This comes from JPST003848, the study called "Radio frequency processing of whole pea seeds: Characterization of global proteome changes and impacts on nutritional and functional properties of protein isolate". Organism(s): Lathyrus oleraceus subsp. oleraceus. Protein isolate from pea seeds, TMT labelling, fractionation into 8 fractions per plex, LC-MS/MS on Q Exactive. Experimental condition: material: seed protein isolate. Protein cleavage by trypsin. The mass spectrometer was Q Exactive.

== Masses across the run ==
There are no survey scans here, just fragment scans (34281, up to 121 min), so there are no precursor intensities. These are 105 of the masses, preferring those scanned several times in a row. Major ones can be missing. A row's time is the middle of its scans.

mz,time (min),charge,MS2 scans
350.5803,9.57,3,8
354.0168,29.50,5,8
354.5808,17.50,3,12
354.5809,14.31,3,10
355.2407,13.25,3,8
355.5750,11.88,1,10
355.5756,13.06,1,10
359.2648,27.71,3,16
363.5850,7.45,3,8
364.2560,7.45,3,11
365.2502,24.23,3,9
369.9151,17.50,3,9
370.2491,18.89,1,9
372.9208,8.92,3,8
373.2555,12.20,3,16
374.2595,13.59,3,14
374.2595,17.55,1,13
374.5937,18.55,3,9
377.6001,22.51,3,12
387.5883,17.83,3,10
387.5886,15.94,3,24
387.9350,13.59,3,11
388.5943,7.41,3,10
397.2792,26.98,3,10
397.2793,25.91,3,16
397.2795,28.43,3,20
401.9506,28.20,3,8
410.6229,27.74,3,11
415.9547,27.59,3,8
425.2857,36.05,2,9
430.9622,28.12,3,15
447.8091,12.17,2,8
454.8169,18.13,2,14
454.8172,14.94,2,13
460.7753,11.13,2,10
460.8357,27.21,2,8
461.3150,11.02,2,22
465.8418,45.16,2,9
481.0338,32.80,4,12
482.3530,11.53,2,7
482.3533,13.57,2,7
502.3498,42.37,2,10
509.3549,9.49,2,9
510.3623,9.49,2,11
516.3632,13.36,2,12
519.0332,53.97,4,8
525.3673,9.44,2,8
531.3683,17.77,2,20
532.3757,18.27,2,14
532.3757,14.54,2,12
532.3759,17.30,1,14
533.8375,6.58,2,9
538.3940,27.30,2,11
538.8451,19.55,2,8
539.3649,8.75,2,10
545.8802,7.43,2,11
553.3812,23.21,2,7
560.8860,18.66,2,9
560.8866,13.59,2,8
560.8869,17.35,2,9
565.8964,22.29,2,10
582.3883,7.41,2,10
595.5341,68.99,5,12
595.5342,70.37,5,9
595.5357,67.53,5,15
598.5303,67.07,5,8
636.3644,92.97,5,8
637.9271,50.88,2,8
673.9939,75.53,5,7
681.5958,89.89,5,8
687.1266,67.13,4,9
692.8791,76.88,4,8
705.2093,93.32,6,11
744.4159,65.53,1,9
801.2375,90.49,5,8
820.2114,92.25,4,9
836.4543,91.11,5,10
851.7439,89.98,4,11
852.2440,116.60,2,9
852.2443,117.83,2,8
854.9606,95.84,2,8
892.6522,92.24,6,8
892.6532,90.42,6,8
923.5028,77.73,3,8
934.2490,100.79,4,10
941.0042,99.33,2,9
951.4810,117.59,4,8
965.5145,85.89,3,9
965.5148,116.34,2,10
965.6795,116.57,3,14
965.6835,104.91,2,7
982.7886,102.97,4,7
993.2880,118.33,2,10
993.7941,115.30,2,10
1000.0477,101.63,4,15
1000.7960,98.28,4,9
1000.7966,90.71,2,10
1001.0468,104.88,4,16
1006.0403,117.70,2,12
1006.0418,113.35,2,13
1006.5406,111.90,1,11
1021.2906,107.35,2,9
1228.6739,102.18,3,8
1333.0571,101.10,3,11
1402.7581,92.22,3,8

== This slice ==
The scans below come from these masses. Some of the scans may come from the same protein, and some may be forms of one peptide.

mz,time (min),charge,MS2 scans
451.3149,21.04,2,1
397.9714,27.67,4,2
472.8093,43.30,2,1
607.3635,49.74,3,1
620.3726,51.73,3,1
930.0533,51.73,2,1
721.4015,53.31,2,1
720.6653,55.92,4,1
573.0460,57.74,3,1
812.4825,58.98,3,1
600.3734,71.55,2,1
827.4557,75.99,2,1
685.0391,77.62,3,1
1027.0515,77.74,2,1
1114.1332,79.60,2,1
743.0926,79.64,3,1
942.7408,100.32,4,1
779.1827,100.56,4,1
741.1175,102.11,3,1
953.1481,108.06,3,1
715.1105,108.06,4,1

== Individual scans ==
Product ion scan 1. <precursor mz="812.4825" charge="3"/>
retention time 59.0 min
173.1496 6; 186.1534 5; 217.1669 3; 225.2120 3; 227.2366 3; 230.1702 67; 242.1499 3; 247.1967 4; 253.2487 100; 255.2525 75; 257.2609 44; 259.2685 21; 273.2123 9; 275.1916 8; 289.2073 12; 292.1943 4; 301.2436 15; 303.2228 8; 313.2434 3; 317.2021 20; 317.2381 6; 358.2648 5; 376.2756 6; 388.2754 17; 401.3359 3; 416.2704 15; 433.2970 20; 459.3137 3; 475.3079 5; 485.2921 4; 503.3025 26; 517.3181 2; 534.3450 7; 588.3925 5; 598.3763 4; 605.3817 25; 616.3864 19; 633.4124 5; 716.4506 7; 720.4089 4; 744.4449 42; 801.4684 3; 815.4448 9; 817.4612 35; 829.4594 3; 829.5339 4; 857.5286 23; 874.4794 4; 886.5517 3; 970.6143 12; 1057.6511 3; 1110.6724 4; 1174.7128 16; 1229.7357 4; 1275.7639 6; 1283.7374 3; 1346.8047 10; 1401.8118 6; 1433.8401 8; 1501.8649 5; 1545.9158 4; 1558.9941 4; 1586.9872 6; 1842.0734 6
Peptide: [TMT6plex]-SSLISLHDHRLLLDATGK[TMT6plex] selected as M+1, 0.90
Annotated peaks: 230.1702 whole tag | 289.2073 a1 | 317.2021 b1 | 358.2648 y1-H2O | 376.2756 y1 | 416.2704 y2-NH3 | 433.2970 y2 | 517.3181 b3 | 534.3450 y3 | 605.3817 y4 | 720.4089 y5 | 801.4684 b12²⁺

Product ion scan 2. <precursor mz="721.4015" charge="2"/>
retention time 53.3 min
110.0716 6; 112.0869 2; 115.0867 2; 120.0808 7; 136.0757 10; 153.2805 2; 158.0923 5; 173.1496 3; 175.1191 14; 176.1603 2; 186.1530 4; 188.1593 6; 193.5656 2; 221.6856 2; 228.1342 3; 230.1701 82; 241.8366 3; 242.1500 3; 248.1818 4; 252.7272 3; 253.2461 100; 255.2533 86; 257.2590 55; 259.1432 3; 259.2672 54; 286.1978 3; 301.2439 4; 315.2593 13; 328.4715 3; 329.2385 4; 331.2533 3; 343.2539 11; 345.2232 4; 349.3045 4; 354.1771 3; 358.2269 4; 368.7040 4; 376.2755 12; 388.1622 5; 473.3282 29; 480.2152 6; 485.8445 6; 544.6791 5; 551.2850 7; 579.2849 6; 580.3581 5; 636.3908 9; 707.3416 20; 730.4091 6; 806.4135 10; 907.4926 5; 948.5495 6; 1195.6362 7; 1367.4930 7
Peptide: [+229.1629]-C[+45.9877]TVQVYPK[+229.1629], 0.90
Annotated peaks: 136.0757 Imm-Y | 230.1701 whole tag | 376.2755 y1 | 473.3282 y2 | 480.2152 b2 | 551.2850 a3 | 579.2849 b3 | 636.3908 y3 | 707.3416 b4 | 806.4135 b5

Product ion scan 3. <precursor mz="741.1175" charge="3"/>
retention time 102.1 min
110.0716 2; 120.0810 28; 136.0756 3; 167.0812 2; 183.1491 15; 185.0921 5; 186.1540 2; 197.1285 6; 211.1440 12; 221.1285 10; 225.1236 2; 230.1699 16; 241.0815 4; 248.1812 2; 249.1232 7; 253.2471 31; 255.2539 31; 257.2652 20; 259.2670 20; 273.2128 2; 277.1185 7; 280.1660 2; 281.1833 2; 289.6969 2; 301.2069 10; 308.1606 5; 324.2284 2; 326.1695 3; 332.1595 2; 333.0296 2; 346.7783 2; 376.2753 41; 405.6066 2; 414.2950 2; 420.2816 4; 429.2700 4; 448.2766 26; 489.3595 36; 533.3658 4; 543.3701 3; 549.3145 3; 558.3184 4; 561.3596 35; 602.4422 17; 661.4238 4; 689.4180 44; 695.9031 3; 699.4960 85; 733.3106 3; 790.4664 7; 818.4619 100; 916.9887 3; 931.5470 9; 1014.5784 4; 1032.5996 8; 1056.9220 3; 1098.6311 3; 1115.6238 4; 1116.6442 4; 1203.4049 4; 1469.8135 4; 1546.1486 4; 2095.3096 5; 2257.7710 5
Peptide: [TMT6plex]-AFLQELTTFEIPLLK[TMT6plex], 0.99
Annotated peaks: 120.0810 Imm-F | 183.1491 int. IP-CO | 211.1440 int. IP | 221.1285 int. TF-CO | 230.1699 whole tag | 249.1232 int. TF | 273.2128 a1 | 277.1185 int. FE | 301.2069 b1 | 324.2284 int. IPL | 376.2753 y1 | 420.2816 a2 | 448.2766 b2 | 489.3595 y2 | 533.3658 a3 | 561.3596 b3 | 602.4422 y3 | 661.4238 a4 | 689.4180 b4 | 699.4960 y4 | 790.4664 a5 | 818.4619 b5 | 931.5470 b6 | 1014.5784 b7-H2O | 1032.5996 b7 | 1115.6238 b8-H2O

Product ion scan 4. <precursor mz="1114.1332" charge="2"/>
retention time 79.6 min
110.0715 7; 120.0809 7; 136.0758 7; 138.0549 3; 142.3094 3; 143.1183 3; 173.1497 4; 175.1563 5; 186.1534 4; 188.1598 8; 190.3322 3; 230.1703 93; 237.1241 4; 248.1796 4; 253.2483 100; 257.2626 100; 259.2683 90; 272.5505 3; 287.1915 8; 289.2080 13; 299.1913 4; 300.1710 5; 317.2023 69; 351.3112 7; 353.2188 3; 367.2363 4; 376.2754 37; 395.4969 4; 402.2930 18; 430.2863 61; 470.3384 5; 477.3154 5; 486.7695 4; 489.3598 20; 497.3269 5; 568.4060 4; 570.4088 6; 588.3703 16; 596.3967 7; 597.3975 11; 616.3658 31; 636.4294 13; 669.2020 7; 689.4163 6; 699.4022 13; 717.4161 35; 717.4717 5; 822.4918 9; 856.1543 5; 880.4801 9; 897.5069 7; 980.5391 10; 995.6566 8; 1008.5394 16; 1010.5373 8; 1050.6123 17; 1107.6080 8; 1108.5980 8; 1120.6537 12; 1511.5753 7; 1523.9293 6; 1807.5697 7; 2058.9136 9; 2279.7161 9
Peptide: [TMT6plex]-SLWTYQVGLQGEFLK[TMT6plex], 0.99
Annotated peaks: 120.0809 Imm-F | 136.0758 Imm-Y | 230.1703 whole tag | 289.2080 a1 | 317.2023 b1 | 376.2754 y1 | 402.2930 a2 | 430.2863 b2 | 489.3598 y2 | 588.3703 a3 | 616.3658 b3 | 636.4294 y3 | 689.4163 a4 | 699.4022 b4-H2O | 717.4161 b4 | 822.4918 y5 | 880.4801 b5 | 980.5391 a6 | 1008.5394 b6 | 1107.6080 b7 | 1120.6537 y8

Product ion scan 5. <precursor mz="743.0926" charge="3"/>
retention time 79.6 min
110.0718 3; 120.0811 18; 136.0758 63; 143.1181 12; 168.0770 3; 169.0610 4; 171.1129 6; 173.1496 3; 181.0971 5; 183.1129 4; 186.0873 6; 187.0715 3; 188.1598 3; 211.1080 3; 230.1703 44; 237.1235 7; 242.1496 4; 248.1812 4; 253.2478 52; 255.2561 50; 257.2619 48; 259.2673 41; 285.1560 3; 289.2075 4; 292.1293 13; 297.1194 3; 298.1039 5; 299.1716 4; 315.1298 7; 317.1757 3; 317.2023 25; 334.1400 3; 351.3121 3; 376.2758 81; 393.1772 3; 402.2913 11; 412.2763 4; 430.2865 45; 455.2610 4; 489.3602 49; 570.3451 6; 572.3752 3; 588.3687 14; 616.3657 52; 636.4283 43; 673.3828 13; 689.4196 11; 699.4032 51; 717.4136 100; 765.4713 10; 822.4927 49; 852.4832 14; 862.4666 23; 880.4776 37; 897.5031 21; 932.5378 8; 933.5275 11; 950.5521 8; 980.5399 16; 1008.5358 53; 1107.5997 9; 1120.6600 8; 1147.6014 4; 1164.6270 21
The same neutral mass as scan 4, at another charge and at about the same time. Shared peaks include scan 4's b5, b6, b7, y1, y2, y3, y5 and y8.
Peptide: [TMT6plex]-SLWTYQVGLQGEFLK[TMT6plex], 0.99
Annotated peaks: 120.0811 Imm-F | 136.0758 Imm-Y | 143.1181 int. GL-CO | 169.0610 int. GE-H2O | 171.1129 int. GL | 186.0873 int. QG | 187.0715 int. GE | 230.1703 whole tag | 242.1496 int. LQ | 285.1560 int. QVG | 289.2075 a1 | 292.1293 int. YQ | 297.1194 int. QGE-H2O | 299.1716 int. GLQ | 315.1298 int. QGE | 317.2023 b1 | 334.1400 int. GEF | 376.2758 y1 | 393.1772 int. TYQ | 402.2913 a2 | 412.2763 b2-H2O | 430.2865 b2 | 489.3602 y2 | 588.3687 a3 | 616.3657 b3 | 636.4283 y3 | 689.4196 a4 | 699.4032 b4-H2O | 717.4136 b4 | 765.4713 y4 | 822.4927 y5 | 852.4832 a5 | 862.4666 b5-H2O | 880.4776 b5 | 932.5378 y6-H2O | 933.5275 y6-NH3 | 950.5521 y6 | 980.5399 a6 | 1008.5358 b6 | 1107.5997 b7 | 1120.6600 y8 | 1147.6014 b8-NH3 | 1164.6270 b8

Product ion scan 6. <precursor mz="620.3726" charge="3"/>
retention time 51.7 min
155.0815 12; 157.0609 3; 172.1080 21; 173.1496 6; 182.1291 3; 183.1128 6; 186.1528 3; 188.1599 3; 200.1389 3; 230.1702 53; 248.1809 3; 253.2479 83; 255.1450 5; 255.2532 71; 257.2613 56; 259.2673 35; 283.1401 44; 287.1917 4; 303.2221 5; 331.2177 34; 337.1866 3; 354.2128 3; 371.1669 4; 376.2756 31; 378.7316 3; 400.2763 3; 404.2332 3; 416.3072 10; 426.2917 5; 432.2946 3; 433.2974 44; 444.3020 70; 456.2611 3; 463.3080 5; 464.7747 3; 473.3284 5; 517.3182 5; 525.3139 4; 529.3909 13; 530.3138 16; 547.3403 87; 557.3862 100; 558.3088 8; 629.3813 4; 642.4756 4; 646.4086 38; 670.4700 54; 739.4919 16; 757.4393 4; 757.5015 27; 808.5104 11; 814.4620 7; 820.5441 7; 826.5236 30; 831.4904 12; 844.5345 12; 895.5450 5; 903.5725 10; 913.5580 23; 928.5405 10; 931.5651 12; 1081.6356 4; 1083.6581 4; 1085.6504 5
Peptide: [TMT6plex]-TIILSSSPGQVNGK[TMT6plex], 0.99
Annotated peaks: 155.0815 int. PG | 230.1702 whole tag | 283.1401 int. PGQ | 303.2221 a1 | 331.2177 b1 | 376.2756 y1 | 416.3072 a2 | 426.2917 b2-H2O | 433.2974 y2 | 444.3020 b2 | 456.2611 y7-NH3²⁺ | 464.7747 y7²⁺ | 529.3909 a3 | 530.3138 y3-NH3 | 547.3403 y3 | 557.3862 b3 | 629.3813 y4-NH3 | 642.4756 a4 | 646.4086 y4 | 670.4700 b4 | 739.4919 b5-H2O | 757.4393 y5-NH3 | 757.5015 b5 | 814.4620 y6-NH3 | 826.5236 b6-H2O | 831.4904 y6 | 844.5345 b6 | 903.5725 a7 | 913.5580 b7-H2O | 928.5405 y7 | 931.5651 b7 | 1085.6504 b9

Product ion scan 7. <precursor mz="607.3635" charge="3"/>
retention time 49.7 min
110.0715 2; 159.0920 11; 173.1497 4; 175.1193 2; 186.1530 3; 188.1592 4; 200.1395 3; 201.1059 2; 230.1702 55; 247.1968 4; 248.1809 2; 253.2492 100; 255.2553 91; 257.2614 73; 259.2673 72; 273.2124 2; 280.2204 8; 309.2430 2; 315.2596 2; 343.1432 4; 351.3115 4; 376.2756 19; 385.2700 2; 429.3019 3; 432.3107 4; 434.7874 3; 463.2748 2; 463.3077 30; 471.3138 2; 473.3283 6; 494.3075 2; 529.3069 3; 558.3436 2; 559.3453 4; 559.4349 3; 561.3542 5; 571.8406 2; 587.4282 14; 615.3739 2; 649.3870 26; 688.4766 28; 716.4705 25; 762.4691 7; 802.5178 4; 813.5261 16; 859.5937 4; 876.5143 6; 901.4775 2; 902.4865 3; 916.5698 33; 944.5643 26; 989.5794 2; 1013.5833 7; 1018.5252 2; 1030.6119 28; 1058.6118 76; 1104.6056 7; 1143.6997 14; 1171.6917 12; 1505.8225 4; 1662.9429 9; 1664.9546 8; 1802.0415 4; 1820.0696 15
Peptide: [TMT6plex]-K[TMT6plex]EPMNIWSK[TMT6plex], 0.99
Annotated peaks: 159.0920 Imm-W | 230.1702 whole tag | 343.1432 int. PMN | 376.2756 y1 | 463.3077 y2 | 559.4349 a1 | 587.4282 b1 | 649.3870 y3 | 688.4766 a2 | 716.4705 b2 | 762.4691 y4 | 813.5261 b3 | 876.5143 y5 | 916.5698 a4 | 944.5643 b4 | 1030.6119 a5 | 1058.6118 b5 | 1104.6056 y7 | 1143.6997 a6 | 1171.6917 b6 | 1820.0696 prec

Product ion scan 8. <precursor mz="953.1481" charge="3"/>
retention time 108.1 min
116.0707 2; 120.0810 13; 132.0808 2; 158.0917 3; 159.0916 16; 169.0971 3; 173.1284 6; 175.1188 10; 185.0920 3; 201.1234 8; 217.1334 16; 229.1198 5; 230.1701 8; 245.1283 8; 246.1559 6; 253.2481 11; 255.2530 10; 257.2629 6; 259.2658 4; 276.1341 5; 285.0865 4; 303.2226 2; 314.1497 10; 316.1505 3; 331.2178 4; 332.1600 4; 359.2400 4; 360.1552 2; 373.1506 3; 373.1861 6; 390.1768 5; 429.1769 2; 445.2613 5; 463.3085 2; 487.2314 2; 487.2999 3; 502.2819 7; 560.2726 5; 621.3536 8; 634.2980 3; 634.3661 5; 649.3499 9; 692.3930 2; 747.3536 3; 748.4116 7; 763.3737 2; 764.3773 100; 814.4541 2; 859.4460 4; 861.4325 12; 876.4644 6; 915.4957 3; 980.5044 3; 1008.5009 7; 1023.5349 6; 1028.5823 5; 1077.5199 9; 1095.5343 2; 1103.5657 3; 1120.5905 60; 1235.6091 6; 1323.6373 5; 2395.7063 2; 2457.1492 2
Peptide: [TMT6plex]-TNGFDPFSLDLWDPFQNFQLAR, 0.75; alternatively another sequence or form, 0.25
Annotated peaks: 120.0810 Imm-F | 158.0917 y1-NH3 | 159.0916 Imm-W | 173.1284 int. SL-CO | 175.1188 y1 | 201.1234 int. SL | 217.1334 int. PF-CO | 229.1198 int. LD | 230.1701 whole tag | 245.1283 int. PF | 246.1559 y2 | 276.1341 int. FQ | 303.2226 a1 | 314.1497 int. PFS-H2O | 316.1505 int. SLD | 331.2178 b1 | 332.1600 int. PFS | 359.2400 y3 | 360.1552 int. FDP | 373.1861 int. PFQ | 390.1768 int. FQN | 445.2613 b2 | 487.2314 int. PFQN | 487.2999 y4 | 502.2819 b3 | 560.2726 int. PFSLD | 621.3536 a4 | 634.2980 int. PFQNF | 634.3661 y5 | 649.3499 b4 | 747.3536 b5-NH3 | 748.4116 y6 | 764.3773 b5 | 859.4460 y7-NH3 | 861.4325 b6 | 876.4644 y7 | 980.5044 a7 | 1008.5009 b7 | 1023.5349 y8 | 1077.5199 b8-H2O | 1095.5343 b8 | 1103.5657 y9-NH3 | 1120.5905 y9 | 1235.6091 y10 | 1323.6373 b10

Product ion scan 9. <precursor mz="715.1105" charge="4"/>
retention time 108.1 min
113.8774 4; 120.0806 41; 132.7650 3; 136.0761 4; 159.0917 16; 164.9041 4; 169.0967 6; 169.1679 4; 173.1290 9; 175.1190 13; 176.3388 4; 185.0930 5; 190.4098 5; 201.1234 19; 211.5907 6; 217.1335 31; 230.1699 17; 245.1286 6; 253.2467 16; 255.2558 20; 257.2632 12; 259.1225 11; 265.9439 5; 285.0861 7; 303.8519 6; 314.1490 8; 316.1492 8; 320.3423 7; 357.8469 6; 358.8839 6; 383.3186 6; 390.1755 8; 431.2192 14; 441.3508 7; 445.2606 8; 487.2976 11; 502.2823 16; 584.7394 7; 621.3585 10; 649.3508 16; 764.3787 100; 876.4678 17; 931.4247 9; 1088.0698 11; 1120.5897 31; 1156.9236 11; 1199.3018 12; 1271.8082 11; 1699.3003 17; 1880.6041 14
Peptide: [TMT6plex]-TNGFDPFSLDLWDPFQNFQLAR, 0.40; alternatively another sequence or form, 0.60
Annotated peaks: 120.0806 Imm-F | 159.0917 Imm-W | 173.1290 int. SL-CO | 175.1190 y1 | 201.1234 int. SL | 217.1335 int. PF-CO | 230.1699 whole tag | 245.1286 int. PF | 316.1492 int. SLD | 390.1755 int. FQN | 445.2606 b2 | 487.2976 y4 | 502.2823 b3 | 621.3585 a4 | 649.3508 b4 | 764.3787 b5 | 876.4678 y7 | 1120.5897 y9

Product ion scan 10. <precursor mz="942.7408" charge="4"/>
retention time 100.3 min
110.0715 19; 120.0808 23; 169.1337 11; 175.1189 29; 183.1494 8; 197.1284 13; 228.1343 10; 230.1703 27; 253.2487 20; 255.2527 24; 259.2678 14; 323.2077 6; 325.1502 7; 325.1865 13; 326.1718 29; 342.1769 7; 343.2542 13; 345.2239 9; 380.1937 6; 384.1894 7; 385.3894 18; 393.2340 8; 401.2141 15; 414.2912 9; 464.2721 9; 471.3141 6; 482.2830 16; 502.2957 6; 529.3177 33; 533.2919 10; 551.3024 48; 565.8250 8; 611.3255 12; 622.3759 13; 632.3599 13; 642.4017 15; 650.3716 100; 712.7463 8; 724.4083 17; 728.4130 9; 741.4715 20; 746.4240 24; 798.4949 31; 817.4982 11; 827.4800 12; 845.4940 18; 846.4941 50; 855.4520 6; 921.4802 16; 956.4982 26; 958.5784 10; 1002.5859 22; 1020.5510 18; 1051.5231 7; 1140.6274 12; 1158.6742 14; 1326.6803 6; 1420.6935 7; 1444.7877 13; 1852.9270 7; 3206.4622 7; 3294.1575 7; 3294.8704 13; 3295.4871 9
Peptide: [TMT6plex]-YASVPVINGLTDYNHPVQIMADALTMIEHIGR, 0.90
Annotated peaks: 110.0715 Imm-H | 175.1189 y1 | 230.1703 whole tag | 325.1865 int. PVQ | 345.2239 y3 | 380.1937 int. IEH | 393.2340 b1 | 464.2721 b2 | 482.2830 y4 | 533.2919 b3-H2O | 551.3024 b3 | 611.3255 y5 | 622.3759 a4 | 632.3599 b4-H2O | 650.3716 b4 | 724.4083 y6 | 846.4941 b6 | 855.4520 y7 | 956.4982 y8 | 1140.6274 y10 | 1326.6803 y12

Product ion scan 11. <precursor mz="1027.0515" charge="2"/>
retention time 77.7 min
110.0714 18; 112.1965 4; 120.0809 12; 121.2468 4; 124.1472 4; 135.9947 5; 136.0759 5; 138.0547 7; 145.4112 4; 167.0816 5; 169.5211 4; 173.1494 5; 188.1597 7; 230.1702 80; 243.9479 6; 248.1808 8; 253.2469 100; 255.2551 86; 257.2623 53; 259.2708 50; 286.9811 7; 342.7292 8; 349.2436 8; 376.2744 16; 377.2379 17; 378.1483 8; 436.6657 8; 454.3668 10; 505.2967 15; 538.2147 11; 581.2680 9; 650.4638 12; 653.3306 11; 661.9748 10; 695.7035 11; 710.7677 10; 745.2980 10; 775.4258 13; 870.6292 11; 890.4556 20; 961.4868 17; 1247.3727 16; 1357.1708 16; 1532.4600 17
Peptide: [+229.1629]-FQAQADAVNLIC[+45.9877]GAK[+229.1629], 0.90
Annotated peaks: 120.0809 Imm-F | 230.1702 whole tag | 349.2436 a1 | 376.2744 y1 | 377.2379 b1 | 505.2967 b2 | 653.3306 y4 | 775.4258 b5 | 890.4556 b6 | 961.4868 b7

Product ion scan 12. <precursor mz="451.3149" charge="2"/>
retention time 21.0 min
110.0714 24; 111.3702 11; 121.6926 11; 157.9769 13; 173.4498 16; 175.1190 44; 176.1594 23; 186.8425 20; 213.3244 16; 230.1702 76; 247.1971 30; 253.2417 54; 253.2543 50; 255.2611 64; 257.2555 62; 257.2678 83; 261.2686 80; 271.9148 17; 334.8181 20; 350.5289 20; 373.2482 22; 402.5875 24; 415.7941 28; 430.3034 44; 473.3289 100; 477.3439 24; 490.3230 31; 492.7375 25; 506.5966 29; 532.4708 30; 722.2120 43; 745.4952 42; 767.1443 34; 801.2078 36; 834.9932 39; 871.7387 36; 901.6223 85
Peptide: no confident match

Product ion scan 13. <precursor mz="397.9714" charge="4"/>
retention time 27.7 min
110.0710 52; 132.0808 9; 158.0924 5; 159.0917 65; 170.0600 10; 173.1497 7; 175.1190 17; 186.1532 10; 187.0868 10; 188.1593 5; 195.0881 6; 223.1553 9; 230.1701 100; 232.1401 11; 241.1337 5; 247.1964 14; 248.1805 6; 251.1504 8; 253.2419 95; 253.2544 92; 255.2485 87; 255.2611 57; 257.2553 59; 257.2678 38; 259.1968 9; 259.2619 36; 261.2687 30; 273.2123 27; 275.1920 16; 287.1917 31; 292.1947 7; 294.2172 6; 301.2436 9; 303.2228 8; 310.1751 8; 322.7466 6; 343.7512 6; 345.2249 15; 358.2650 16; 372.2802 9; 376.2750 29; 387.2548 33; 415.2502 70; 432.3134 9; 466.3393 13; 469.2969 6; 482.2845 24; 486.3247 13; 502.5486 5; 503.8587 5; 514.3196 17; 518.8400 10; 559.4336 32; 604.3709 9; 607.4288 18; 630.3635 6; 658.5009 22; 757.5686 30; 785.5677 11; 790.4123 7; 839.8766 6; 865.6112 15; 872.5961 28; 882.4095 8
Peptide: [TMT6plex]-GQVWVNGHHIGR, 0.99
Annotated peaks: 110.0710 Imm-H | 158.0924 y1-NH3 | 159.0917 Imm-W | 175.1190 y1 | 230.1701 whole tag | 232.1401 y2 | 259.1968 a1 | 287.1917 b1 | 310.1751 y5²⁺ | 345.2249 y3 | 387.2548 a2 | 415.2502 b2 | 482.2845 y4 | 486.3247 a3 | 514.3196 b3 | 790.4123 y7

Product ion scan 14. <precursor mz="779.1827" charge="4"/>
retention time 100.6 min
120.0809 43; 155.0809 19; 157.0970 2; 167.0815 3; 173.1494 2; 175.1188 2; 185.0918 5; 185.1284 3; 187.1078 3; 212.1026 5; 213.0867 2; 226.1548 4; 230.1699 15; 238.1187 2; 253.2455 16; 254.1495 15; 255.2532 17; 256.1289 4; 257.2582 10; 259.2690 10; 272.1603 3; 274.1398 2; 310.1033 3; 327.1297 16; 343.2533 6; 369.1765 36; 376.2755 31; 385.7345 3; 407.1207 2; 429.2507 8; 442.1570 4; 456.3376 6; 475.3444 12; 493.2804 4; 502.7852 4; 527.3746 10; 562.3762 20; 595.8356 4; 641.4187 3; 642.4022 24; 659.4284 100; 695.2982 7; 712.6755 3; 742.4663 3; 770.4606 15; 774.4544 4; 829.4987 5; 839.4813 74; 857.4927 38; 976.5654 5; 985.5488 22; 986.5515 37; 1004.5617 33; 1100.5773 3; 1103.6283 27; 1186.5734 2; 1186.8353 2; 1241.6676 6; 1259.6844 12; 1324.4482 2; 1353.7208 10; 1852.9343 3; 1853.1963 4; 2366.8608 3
Peptide: [TMT6plex]-LLADQSFVSSVLASLPGVDPNDPSVK[TMT6plex], 0.99
Annotated peaks: 120.0809 Imm-F | 155.0809 int. PG | 157.0970 int. GV | 167.0815 int. PS-H2O | 185.0918 int. PS | 185.1284 int. LA | 187.1078 int. VS | 212.1026 int. PN | 213.0867 int. DP | 230.1699 whole tag | 254.1495 int. PGV | 256.1289 int. VSS-H2O | 272.1603 int. LAS | 274.1398 int. VSS | 327.1297 int. DPN | 343.2533 b1 | 369.1765 int. PGVD | 376.2755 y1 | 442.1570 int. DPND | 456.3376 b2 | 475.3444 y2 | 493.2804 y7²⁺ | 527.3746 b3 | 562.3762 y3 | 641.4187 y4-H2O | 642.4022 b4 | 659.4284 y4 | 742.4663 a5 | 770.4606 b5 | 774.4544 y5 | 829.4987 a6 | 839.4813 b6-H2O | 857.4927 b6 | 976.5654 a7 | 985.5488 y7 | 986.5515 b7-H2O | 1004.5617 b7 | 1100.5773 y8 | 1103.6283 b8 | 1259.6844 b10-H2O | 1353.7208 y11

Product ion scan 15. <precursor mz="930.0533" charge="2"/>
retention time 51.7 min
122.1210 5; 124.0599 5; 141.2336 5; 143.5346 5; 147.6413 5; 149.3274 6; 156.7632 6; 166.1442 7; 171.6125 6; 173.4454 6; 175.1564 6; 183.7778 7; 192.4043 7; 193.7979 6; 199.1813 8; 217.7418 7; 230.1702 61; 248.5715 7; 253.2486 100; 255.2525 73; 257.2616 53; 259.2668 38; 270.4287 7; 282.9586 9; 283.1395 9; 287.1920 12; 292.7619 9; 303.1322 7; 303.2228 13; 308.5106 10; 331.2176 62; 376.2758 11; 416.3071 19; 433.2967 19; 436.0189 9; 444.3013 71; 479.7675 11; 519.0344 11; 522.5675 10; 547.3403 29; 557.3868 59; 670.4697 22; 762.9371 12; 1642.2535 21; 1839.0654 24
The same neutral mass as scan 6, at another charge and at about the same time. The peaks in common include scan 6's b1, b2, b3, b4, y1, y2 and y3.
Peptide: [TMT6plex]-TIILSSSPGQVNGK[TMT6plex], 0.99
Annotated peaks: 230.1702 whole tag | 283.1395 int. PGQ | 303.2228 a1 | 331.2176 b1 | 376.2758 y1 | 416.3071 a2 | 433.2967 y2 | 444.3013 b2 | 547.3403 y3 | 557.3868 b3 | 670.4697 b4

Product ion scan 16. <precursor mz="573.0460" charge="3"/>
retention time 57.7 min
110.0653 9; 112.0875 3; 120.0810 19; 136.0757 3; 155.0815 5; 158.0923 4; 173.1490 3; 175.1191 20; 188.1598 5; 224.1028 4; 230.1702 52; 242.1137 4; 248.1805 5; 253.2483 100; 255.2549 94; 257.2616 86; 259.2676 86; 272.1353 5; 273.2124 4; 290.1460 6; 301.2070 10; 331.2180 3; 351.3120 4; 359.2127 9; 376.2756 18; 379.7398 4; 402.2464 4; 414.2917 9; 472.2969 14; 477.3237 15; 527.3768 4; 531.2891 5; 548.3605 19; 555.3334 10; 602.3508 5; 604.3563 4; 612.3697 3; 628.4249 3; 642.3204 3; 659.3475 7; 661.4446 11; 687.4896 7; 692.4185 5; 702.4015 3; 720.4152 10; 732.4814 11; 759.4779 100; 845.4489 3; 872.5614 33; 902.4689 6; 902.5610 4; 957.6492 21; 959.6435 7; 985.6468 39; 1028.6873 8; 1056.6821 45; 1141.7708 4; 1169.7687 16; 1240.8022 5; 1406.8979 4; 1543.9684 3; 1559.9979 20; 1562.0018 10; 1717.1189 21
Peptide: [TMT6plex]-GK[TMT6plex]DLLALATK[TMT6plex], 0.99
Annotated peaks: 230.1702 whole tag | 376.2756 y1 | 477.3237 y2 | 548.3605 y3 | 661.4446 y4 | 732.4814 y5 | 759.4779 b3 | 872.5614 b4 | 957.6492 a5 | 985.6468 b5 | 1028.6873 a6 | 1056.6821 b6 | 1141.7708 a7 | 1169.7687 b7 | 1240.8022 b8 | 1717.1189 prec
Probable co-eluting peptide: [TMT6plex]-ELTFPGSVQEINR/3 at m/z 573.65, with 175.1191 y1 | 402.2464 y3 | 472.2969 b2 | 531.2891 y4 | 659.3475 y5 | 720.4152 b4 | 845.4489 y7 | 902.4689 y8

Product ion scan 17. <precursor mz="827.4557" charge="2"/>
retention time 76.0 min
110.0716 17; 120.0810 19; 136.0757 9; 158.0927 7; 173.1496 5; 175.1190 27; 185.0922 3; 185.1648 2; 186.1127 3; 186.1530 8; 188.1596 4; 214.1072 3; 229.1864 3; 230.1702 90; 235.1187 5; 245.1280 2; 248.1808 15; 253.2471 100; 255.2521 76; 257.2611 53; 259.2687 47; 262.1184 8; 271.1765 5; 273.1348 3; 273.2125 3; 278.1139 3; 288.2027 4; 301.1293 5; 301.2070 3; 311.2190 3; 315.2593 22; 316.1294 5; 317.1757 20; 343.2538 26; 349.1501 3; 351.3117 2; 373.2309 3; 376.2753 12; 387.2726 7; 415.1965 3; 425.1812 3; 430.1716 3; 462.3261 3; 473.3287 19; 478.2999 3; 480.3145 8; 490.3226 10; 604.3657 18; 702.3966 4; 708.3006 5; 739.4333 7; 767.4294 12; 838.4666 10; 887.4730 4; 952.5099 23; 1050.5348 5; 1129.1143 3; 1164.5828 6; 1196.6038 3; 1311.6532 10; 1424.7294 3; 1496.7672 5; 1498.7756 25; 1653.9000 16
Peptide: [TMT6plex]-LFNYANWEVLR, 0.99
Annotated peaks: 120.0810 Imm-F | 136.0757 Imm-Y | 158.0927 y1-NH3 | 175.1190 y1 | 230.1702 whole tag | 271.1765 y2-NH3 | 288.2027 y2 | 315.2593 a1 | 343.2538 b1 | 349.1501 int. NYA | 387.2726 y3 | 415.1965 int. WEV | 425.1812 int. FNY | 430.1716 int. NWE | 462.3261 a2 | 490.3226 b2 | 604.3657 b3 | 702.3966 y5 | 739.4333 a4 | 767.4294 b4 | 838.4666 b5 | 887.4730 y7 | 952.5099 b6 | 1050.5348 y8 | 1164.5828 y9 | 1311.6532 y10 | 1653.9000 prec

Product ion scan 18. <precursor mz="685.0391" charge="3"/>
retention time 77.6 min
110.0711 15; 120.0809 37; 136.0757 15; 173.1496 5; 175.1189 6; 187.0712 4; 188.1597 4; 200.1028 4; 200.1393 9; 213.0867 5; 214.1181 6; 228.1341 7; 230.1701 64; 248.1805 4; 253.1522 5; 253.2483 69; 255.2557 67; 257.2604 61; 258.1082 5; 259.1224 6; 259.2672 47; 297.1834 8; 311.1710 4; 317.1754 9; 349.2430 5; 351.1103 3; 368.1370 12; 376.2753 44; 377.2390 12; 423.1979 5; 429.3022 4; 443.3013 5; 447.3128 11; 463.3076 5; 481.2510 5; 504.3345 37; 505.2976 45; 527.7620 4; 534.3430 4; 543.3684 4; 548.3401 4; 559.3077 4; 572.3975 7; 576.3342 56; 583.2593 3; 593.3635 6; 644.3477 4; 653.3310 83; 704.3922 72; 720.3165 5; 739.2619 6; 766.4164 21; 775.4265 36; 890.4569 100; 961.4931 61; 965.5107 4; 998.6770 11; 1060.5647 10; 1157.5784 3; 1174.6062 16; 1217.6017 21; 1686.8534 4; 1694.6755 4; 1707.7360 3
The same neutral mass as scan 11, at another charge and at about the same time. Recurring here: scan 11's b1, b2, b5, b6, b7, y1 and y4.
Peptide: [+229.1629]-FQAQADAVNLIC[+45.9877]GAK[+229.1629], 0.90
Annotated peaks: 120.0809 Imm-F | 187.0712 int. AD | 200.1028 int. QA | 200.1393 int. NL-CO | 214.1181 int. VN | 228.1341 int. NL | 230.1701 whole tag | 258.1082 int. ADA | 349.2430 a1 | 376.2753 y1 | 377.2390 b1 | 429.3022 y2-H2O | 447.3128 y2 | 504.3345 y3 | 505.2976 b2 | 548.3401 a3 | 559.3077 b3-NH3 | 576.3342 b3 | 653.3310 y4 | 704.3922 b4 | 766.4164 y5 | 775.4265 b5 | 890.4569 b6 | 961.4931 b7 | 1060.5647 b8 | 1157.5784 b9-NH3 | 1174.6062 b9

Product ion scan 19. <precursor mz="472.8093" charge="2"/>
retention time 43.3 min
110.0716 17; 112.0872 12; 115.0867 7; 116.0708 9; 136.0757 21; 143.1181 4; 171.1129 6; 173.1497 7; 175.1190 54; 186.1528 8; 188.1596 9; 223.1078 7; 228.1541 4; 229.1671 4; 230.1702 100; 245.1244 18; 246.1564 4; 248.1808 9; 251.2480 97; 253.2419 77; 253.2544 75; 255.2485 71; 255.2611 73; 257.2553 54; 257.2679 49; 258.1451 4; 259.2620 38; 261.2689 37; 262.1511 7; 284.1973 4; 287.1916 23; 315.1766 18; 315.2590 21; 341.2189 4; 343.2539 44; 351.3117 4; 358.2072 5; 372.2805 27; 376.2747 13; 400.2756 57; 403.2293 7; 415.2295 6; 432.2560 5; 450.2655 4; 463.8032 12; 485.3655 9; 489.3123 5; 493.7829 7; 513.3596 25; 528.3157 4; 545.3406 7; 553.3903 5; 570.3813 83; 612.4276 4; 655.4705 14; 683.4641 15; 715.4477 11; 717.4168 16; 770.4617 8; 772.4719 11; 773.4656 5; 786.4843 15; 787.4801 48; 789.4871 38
Peptide: [TMT6plex]-VAIGLSR, 0.15; alternatively [TMT6plex]-VALGLSR, 0.15; alternatively [TMT6plex]-VALGISR, 0.15; alternatively another sequence or form, 0.55
These differ only by I and L, which have the same mass.
Annotated peaks for the first candidate: 112.0872 Imm-R-NH3 | 175.1190 y1 | 230.1702 whole tag | 245.1244 y2-NH3 | 258.1451 int. GLS | 262.1511 y2 | 284.1973 int. IGL | 358.2072 y3-NH3 | 372.2805 a2 | 400.2756 b2 | 415.2295 y4-NH3 | 432.2560 y4 | 463.8032 prec-H2O²⁺ | 485.3655 a3 | 513.3596 b3 | 528.3157 y5-NH3 | 545.3406 y5 | 570.3813 b4 | 655.4705 a5 | 683.4641 b5

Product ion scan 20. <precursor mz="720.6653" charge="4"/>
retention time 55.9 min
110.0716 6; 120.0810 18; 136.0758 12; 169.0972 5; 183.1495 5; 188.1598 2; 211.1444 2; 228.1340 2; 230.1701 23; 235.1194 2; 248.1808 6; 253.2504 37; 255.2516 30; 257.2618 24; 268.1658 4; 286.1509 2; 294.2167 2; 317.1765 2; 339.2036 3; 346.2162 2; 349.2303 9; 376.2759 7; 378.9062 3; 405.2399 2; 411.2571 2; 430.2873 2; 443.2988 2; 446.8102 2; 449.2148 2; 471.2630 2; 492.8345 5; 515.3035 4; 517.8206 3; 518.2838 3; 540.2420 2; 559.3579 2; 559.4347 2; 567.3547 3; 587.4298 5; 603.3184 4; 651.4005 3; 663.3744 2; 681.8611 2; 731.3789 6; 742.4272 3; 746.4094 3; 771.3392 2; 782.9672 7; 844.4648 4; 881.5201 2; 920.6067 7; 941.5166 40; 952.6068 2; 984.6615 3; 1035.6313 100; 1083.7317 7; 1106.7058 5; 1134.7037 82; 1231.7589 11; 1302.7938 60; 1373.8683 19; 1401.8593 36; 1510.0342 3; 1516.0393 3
Peptide: [TMT6plex]-K[TMT6plex]PVHDVPAVYFVQPIQSNVQR, 0.99
Annotated peaks: 110.0716 Imm-H | 120.0810 Imm-F | 136.0758 Imm-Y | 169.0972 int. PA | 183.1495 int. PI-CO | 211.1444 int. PI | 228.1340 int. VQ | 230.1701 whole tag | 268.1658 int. VPA | 286.1509 y2-NH3 | 294.2167 b1²⁺ | 339.2036 int. QPI | 378.9062 b6³⁺ | 411.2571 b7³⁺ | 449.2148 int. PVHD | 471.2630 y8²⁺ | 559.4347 a1 | 587.4298 b1 | 603.3184 y5 | 731.3789 y6 | 782.9672 b10²⁺ | 844.4648 y7 | 920.6067 b4 | 941.5166 y8 | 1035.6313 b5 | 1106.7058 a6 | 1134.7037 b6 | 1231.7589 b7 | 1302.7938 b8 | 1373.8683 a9 | 1401.8593 b9

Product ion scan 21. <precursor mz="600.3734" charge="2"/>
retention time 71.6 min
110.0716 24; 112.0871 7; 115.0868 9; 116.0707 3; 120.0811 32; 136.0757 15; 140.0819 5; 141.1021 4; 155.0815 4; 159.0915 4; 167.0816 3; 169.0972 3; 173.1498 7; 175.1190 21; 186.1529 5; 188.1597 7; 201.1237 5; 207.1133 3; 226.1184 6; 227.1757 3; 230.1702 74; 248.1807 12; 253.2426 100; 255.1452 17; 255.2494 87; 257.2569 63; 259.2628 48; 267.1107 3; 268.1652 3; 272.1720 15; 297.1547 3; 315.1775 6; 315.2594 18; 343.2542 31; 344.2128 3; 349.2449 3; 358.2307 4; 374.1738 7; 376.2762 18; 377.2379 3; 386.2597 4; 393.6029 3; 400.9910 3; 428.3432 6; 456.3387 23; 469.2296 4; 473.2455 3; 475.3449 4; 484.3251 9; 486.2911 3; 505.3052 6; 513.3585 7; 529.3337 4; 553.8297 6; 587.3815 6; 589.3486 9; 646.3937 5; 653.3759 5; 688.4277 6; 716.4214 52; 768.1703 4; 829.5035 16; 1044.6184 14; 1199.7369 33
Peptide: [TMT6plex]-LLMELVPR, 0.99
Annotated peaks: 112.0871 Imm-R-NH3 | 175.1190 y1 | 230.1702 whole tag | 255.1452 y2-NH3 | 272.1720 y2 | 315.2594 a1 | 343.2542 b1 | 374.1738 int. LME | 428.3432 a2 | 456.3387 b2 | 473.2455 int. MELV | 484.3251 y4 | 587.3815 b3 | 688.4277 a4 | 716.4214 b4 | 829.5035 b5 | 1199.7369 prec

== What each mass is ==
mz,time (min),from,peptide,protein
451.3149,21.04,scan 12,unlabelled,-
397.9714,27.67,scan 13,[TMT6plex]-GQVWVNGHHIGR,Beta-galactosidase (A0A9D4VLY0)
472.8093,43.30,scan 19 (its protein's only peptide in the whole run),[TMT6plex]-VAIGLSR (only a guess),"non-specific serine/threonine protein kinase (A0A9D5AFK4), if the peptide is right (rests on one peptide)"
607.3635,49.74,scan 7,[TMT6plex]-K[TMT6plex]EPMNIWSK[TMT6plex],Beta-galactosidase (A0A9D4VLY0)
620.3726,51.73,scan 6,[TMT6plex]-TIILSSSPGQVNGK[TMT6plex],L-ascorbate oxidase homolog (A0A9D4WJ48)
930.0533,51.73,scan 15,[TMT6plex]-TIILSSSPGQVNGK[TMT6plex],L-ascorbate oxidase homolog (A0A9D4WJ48)
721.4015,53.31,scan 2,[+229.1629]-C[+45.9877]TVQVYPK[+229.1629],a variant or close relative of L-ascorbate oxidase homolog (A0A9D4WJ48)
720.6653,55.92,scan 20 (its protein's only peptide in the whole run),[TMT6plex]-K[TMT6plex]PVHDVPAVYFVQPIQSNVQR,Vesicle trafficking between the ER and Golgi (A0A9D4VLP3) (rests on one peptide)
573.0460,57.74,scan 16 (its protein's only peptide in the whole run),[TMT6plex]-GK[TMT6plex]DLLALATK[TMT6plex],Protein EXORDIUM-like 2 (A0A9D4ZV85) (rests on one peptide)
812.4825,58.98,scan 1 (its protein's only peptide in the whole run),[TMT6plex]-SSLISLHDHRLLLDATGK[TMT6plex] selected as M+1,Protein LURP-one-related 15-like (A0A9D5A0V6) (rests on one peptide)
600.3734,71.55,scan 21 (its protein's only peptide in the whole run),[TMT6plex]-LLMELVPR,R3H-associated N-terminal domain-containing protein (A0A9D4W366) (rests on one peptide)
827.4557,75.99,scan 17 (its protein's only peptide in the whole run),[TMT6plex]-LFNYANWEVLR,"1,4-alpha-glucan-branching enzyme 1, chloroplastic/amyloplastic (A0A9D4WIV8) (rests on one peptide)"
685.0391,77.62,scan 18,[+229.1629]-FQAQADAVNLIC[+45.9877]GAK[+229.1629],26S proteasome non-ATPase regulatory subunit 4 homolog (A0A9D5B9E2)
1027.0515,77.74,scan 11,[+229.1629]-FQAQADAVNLIC[+45.9877]GAK[+229.1629],26S proteasome non-ATPase regulatory subunit 4 homolog (A0A9D5B9E2)
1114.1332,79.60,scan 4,[TMT6plex]-SLWTYQVGLQGEFLK[TMT6plex],Beta-galactosidase (A0A9D4VLY0)
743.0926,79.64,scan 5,[TMT6plex]-SLWTYQVGLQGEFLK[TMT6plex],Beta-galactosidase (A0A9D4VLY0)
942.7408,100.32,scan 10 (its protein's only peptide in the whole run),[TMT6plex]-YASVPVINGLTDYNHPVQIMADALTMIEHIGR,ARGF (rests on one peptide)
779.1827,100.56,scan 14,[TMT6plex]-LLADQSFVSSVLASLPGVDPNDPSVK[TMT6plex],26S proteasome non-ATPase regulatory subunit 4 homolog (A0A9D5B9E2)
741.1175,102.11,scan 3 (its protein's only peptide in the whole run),[TMT6plex]-AFLQELTTFEIPLLK[TMT6plex],THO complex subunit 7A (A0A9D5BQH9) (rests on one peptide)
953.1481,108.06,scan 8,[TMT6plex]-TNGFDPFSLDLWDPFQNFQLAR (uncertain),-
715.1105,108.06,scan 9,[TMT6plex]-TNGFDPFSLDLWDPFQNFQLAR (only a guess),-

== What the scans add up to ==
- Scans 2, 6 and 15: 2 peptides of L-ascorbate oxidase homolog (KIW84_050342, A0A9D4WJ48) or of its close relatives.
- Scans 4, 5, 7 and 13: 3 peptides of Beta-galactosidase (KIW84_071897, A0A9D4VLY0). These scans cover residues 482-490, 620-634 and 683-694 of its 893 residues.
- Scans 11, 14 and 18: 2 peptides of 26S proteasome non-ATPase regulatory subunit 4 homolog (KIW84_024465, A0A9D5B9E2). These scans cover residues 26-40 and 353-378 of its 404 residues.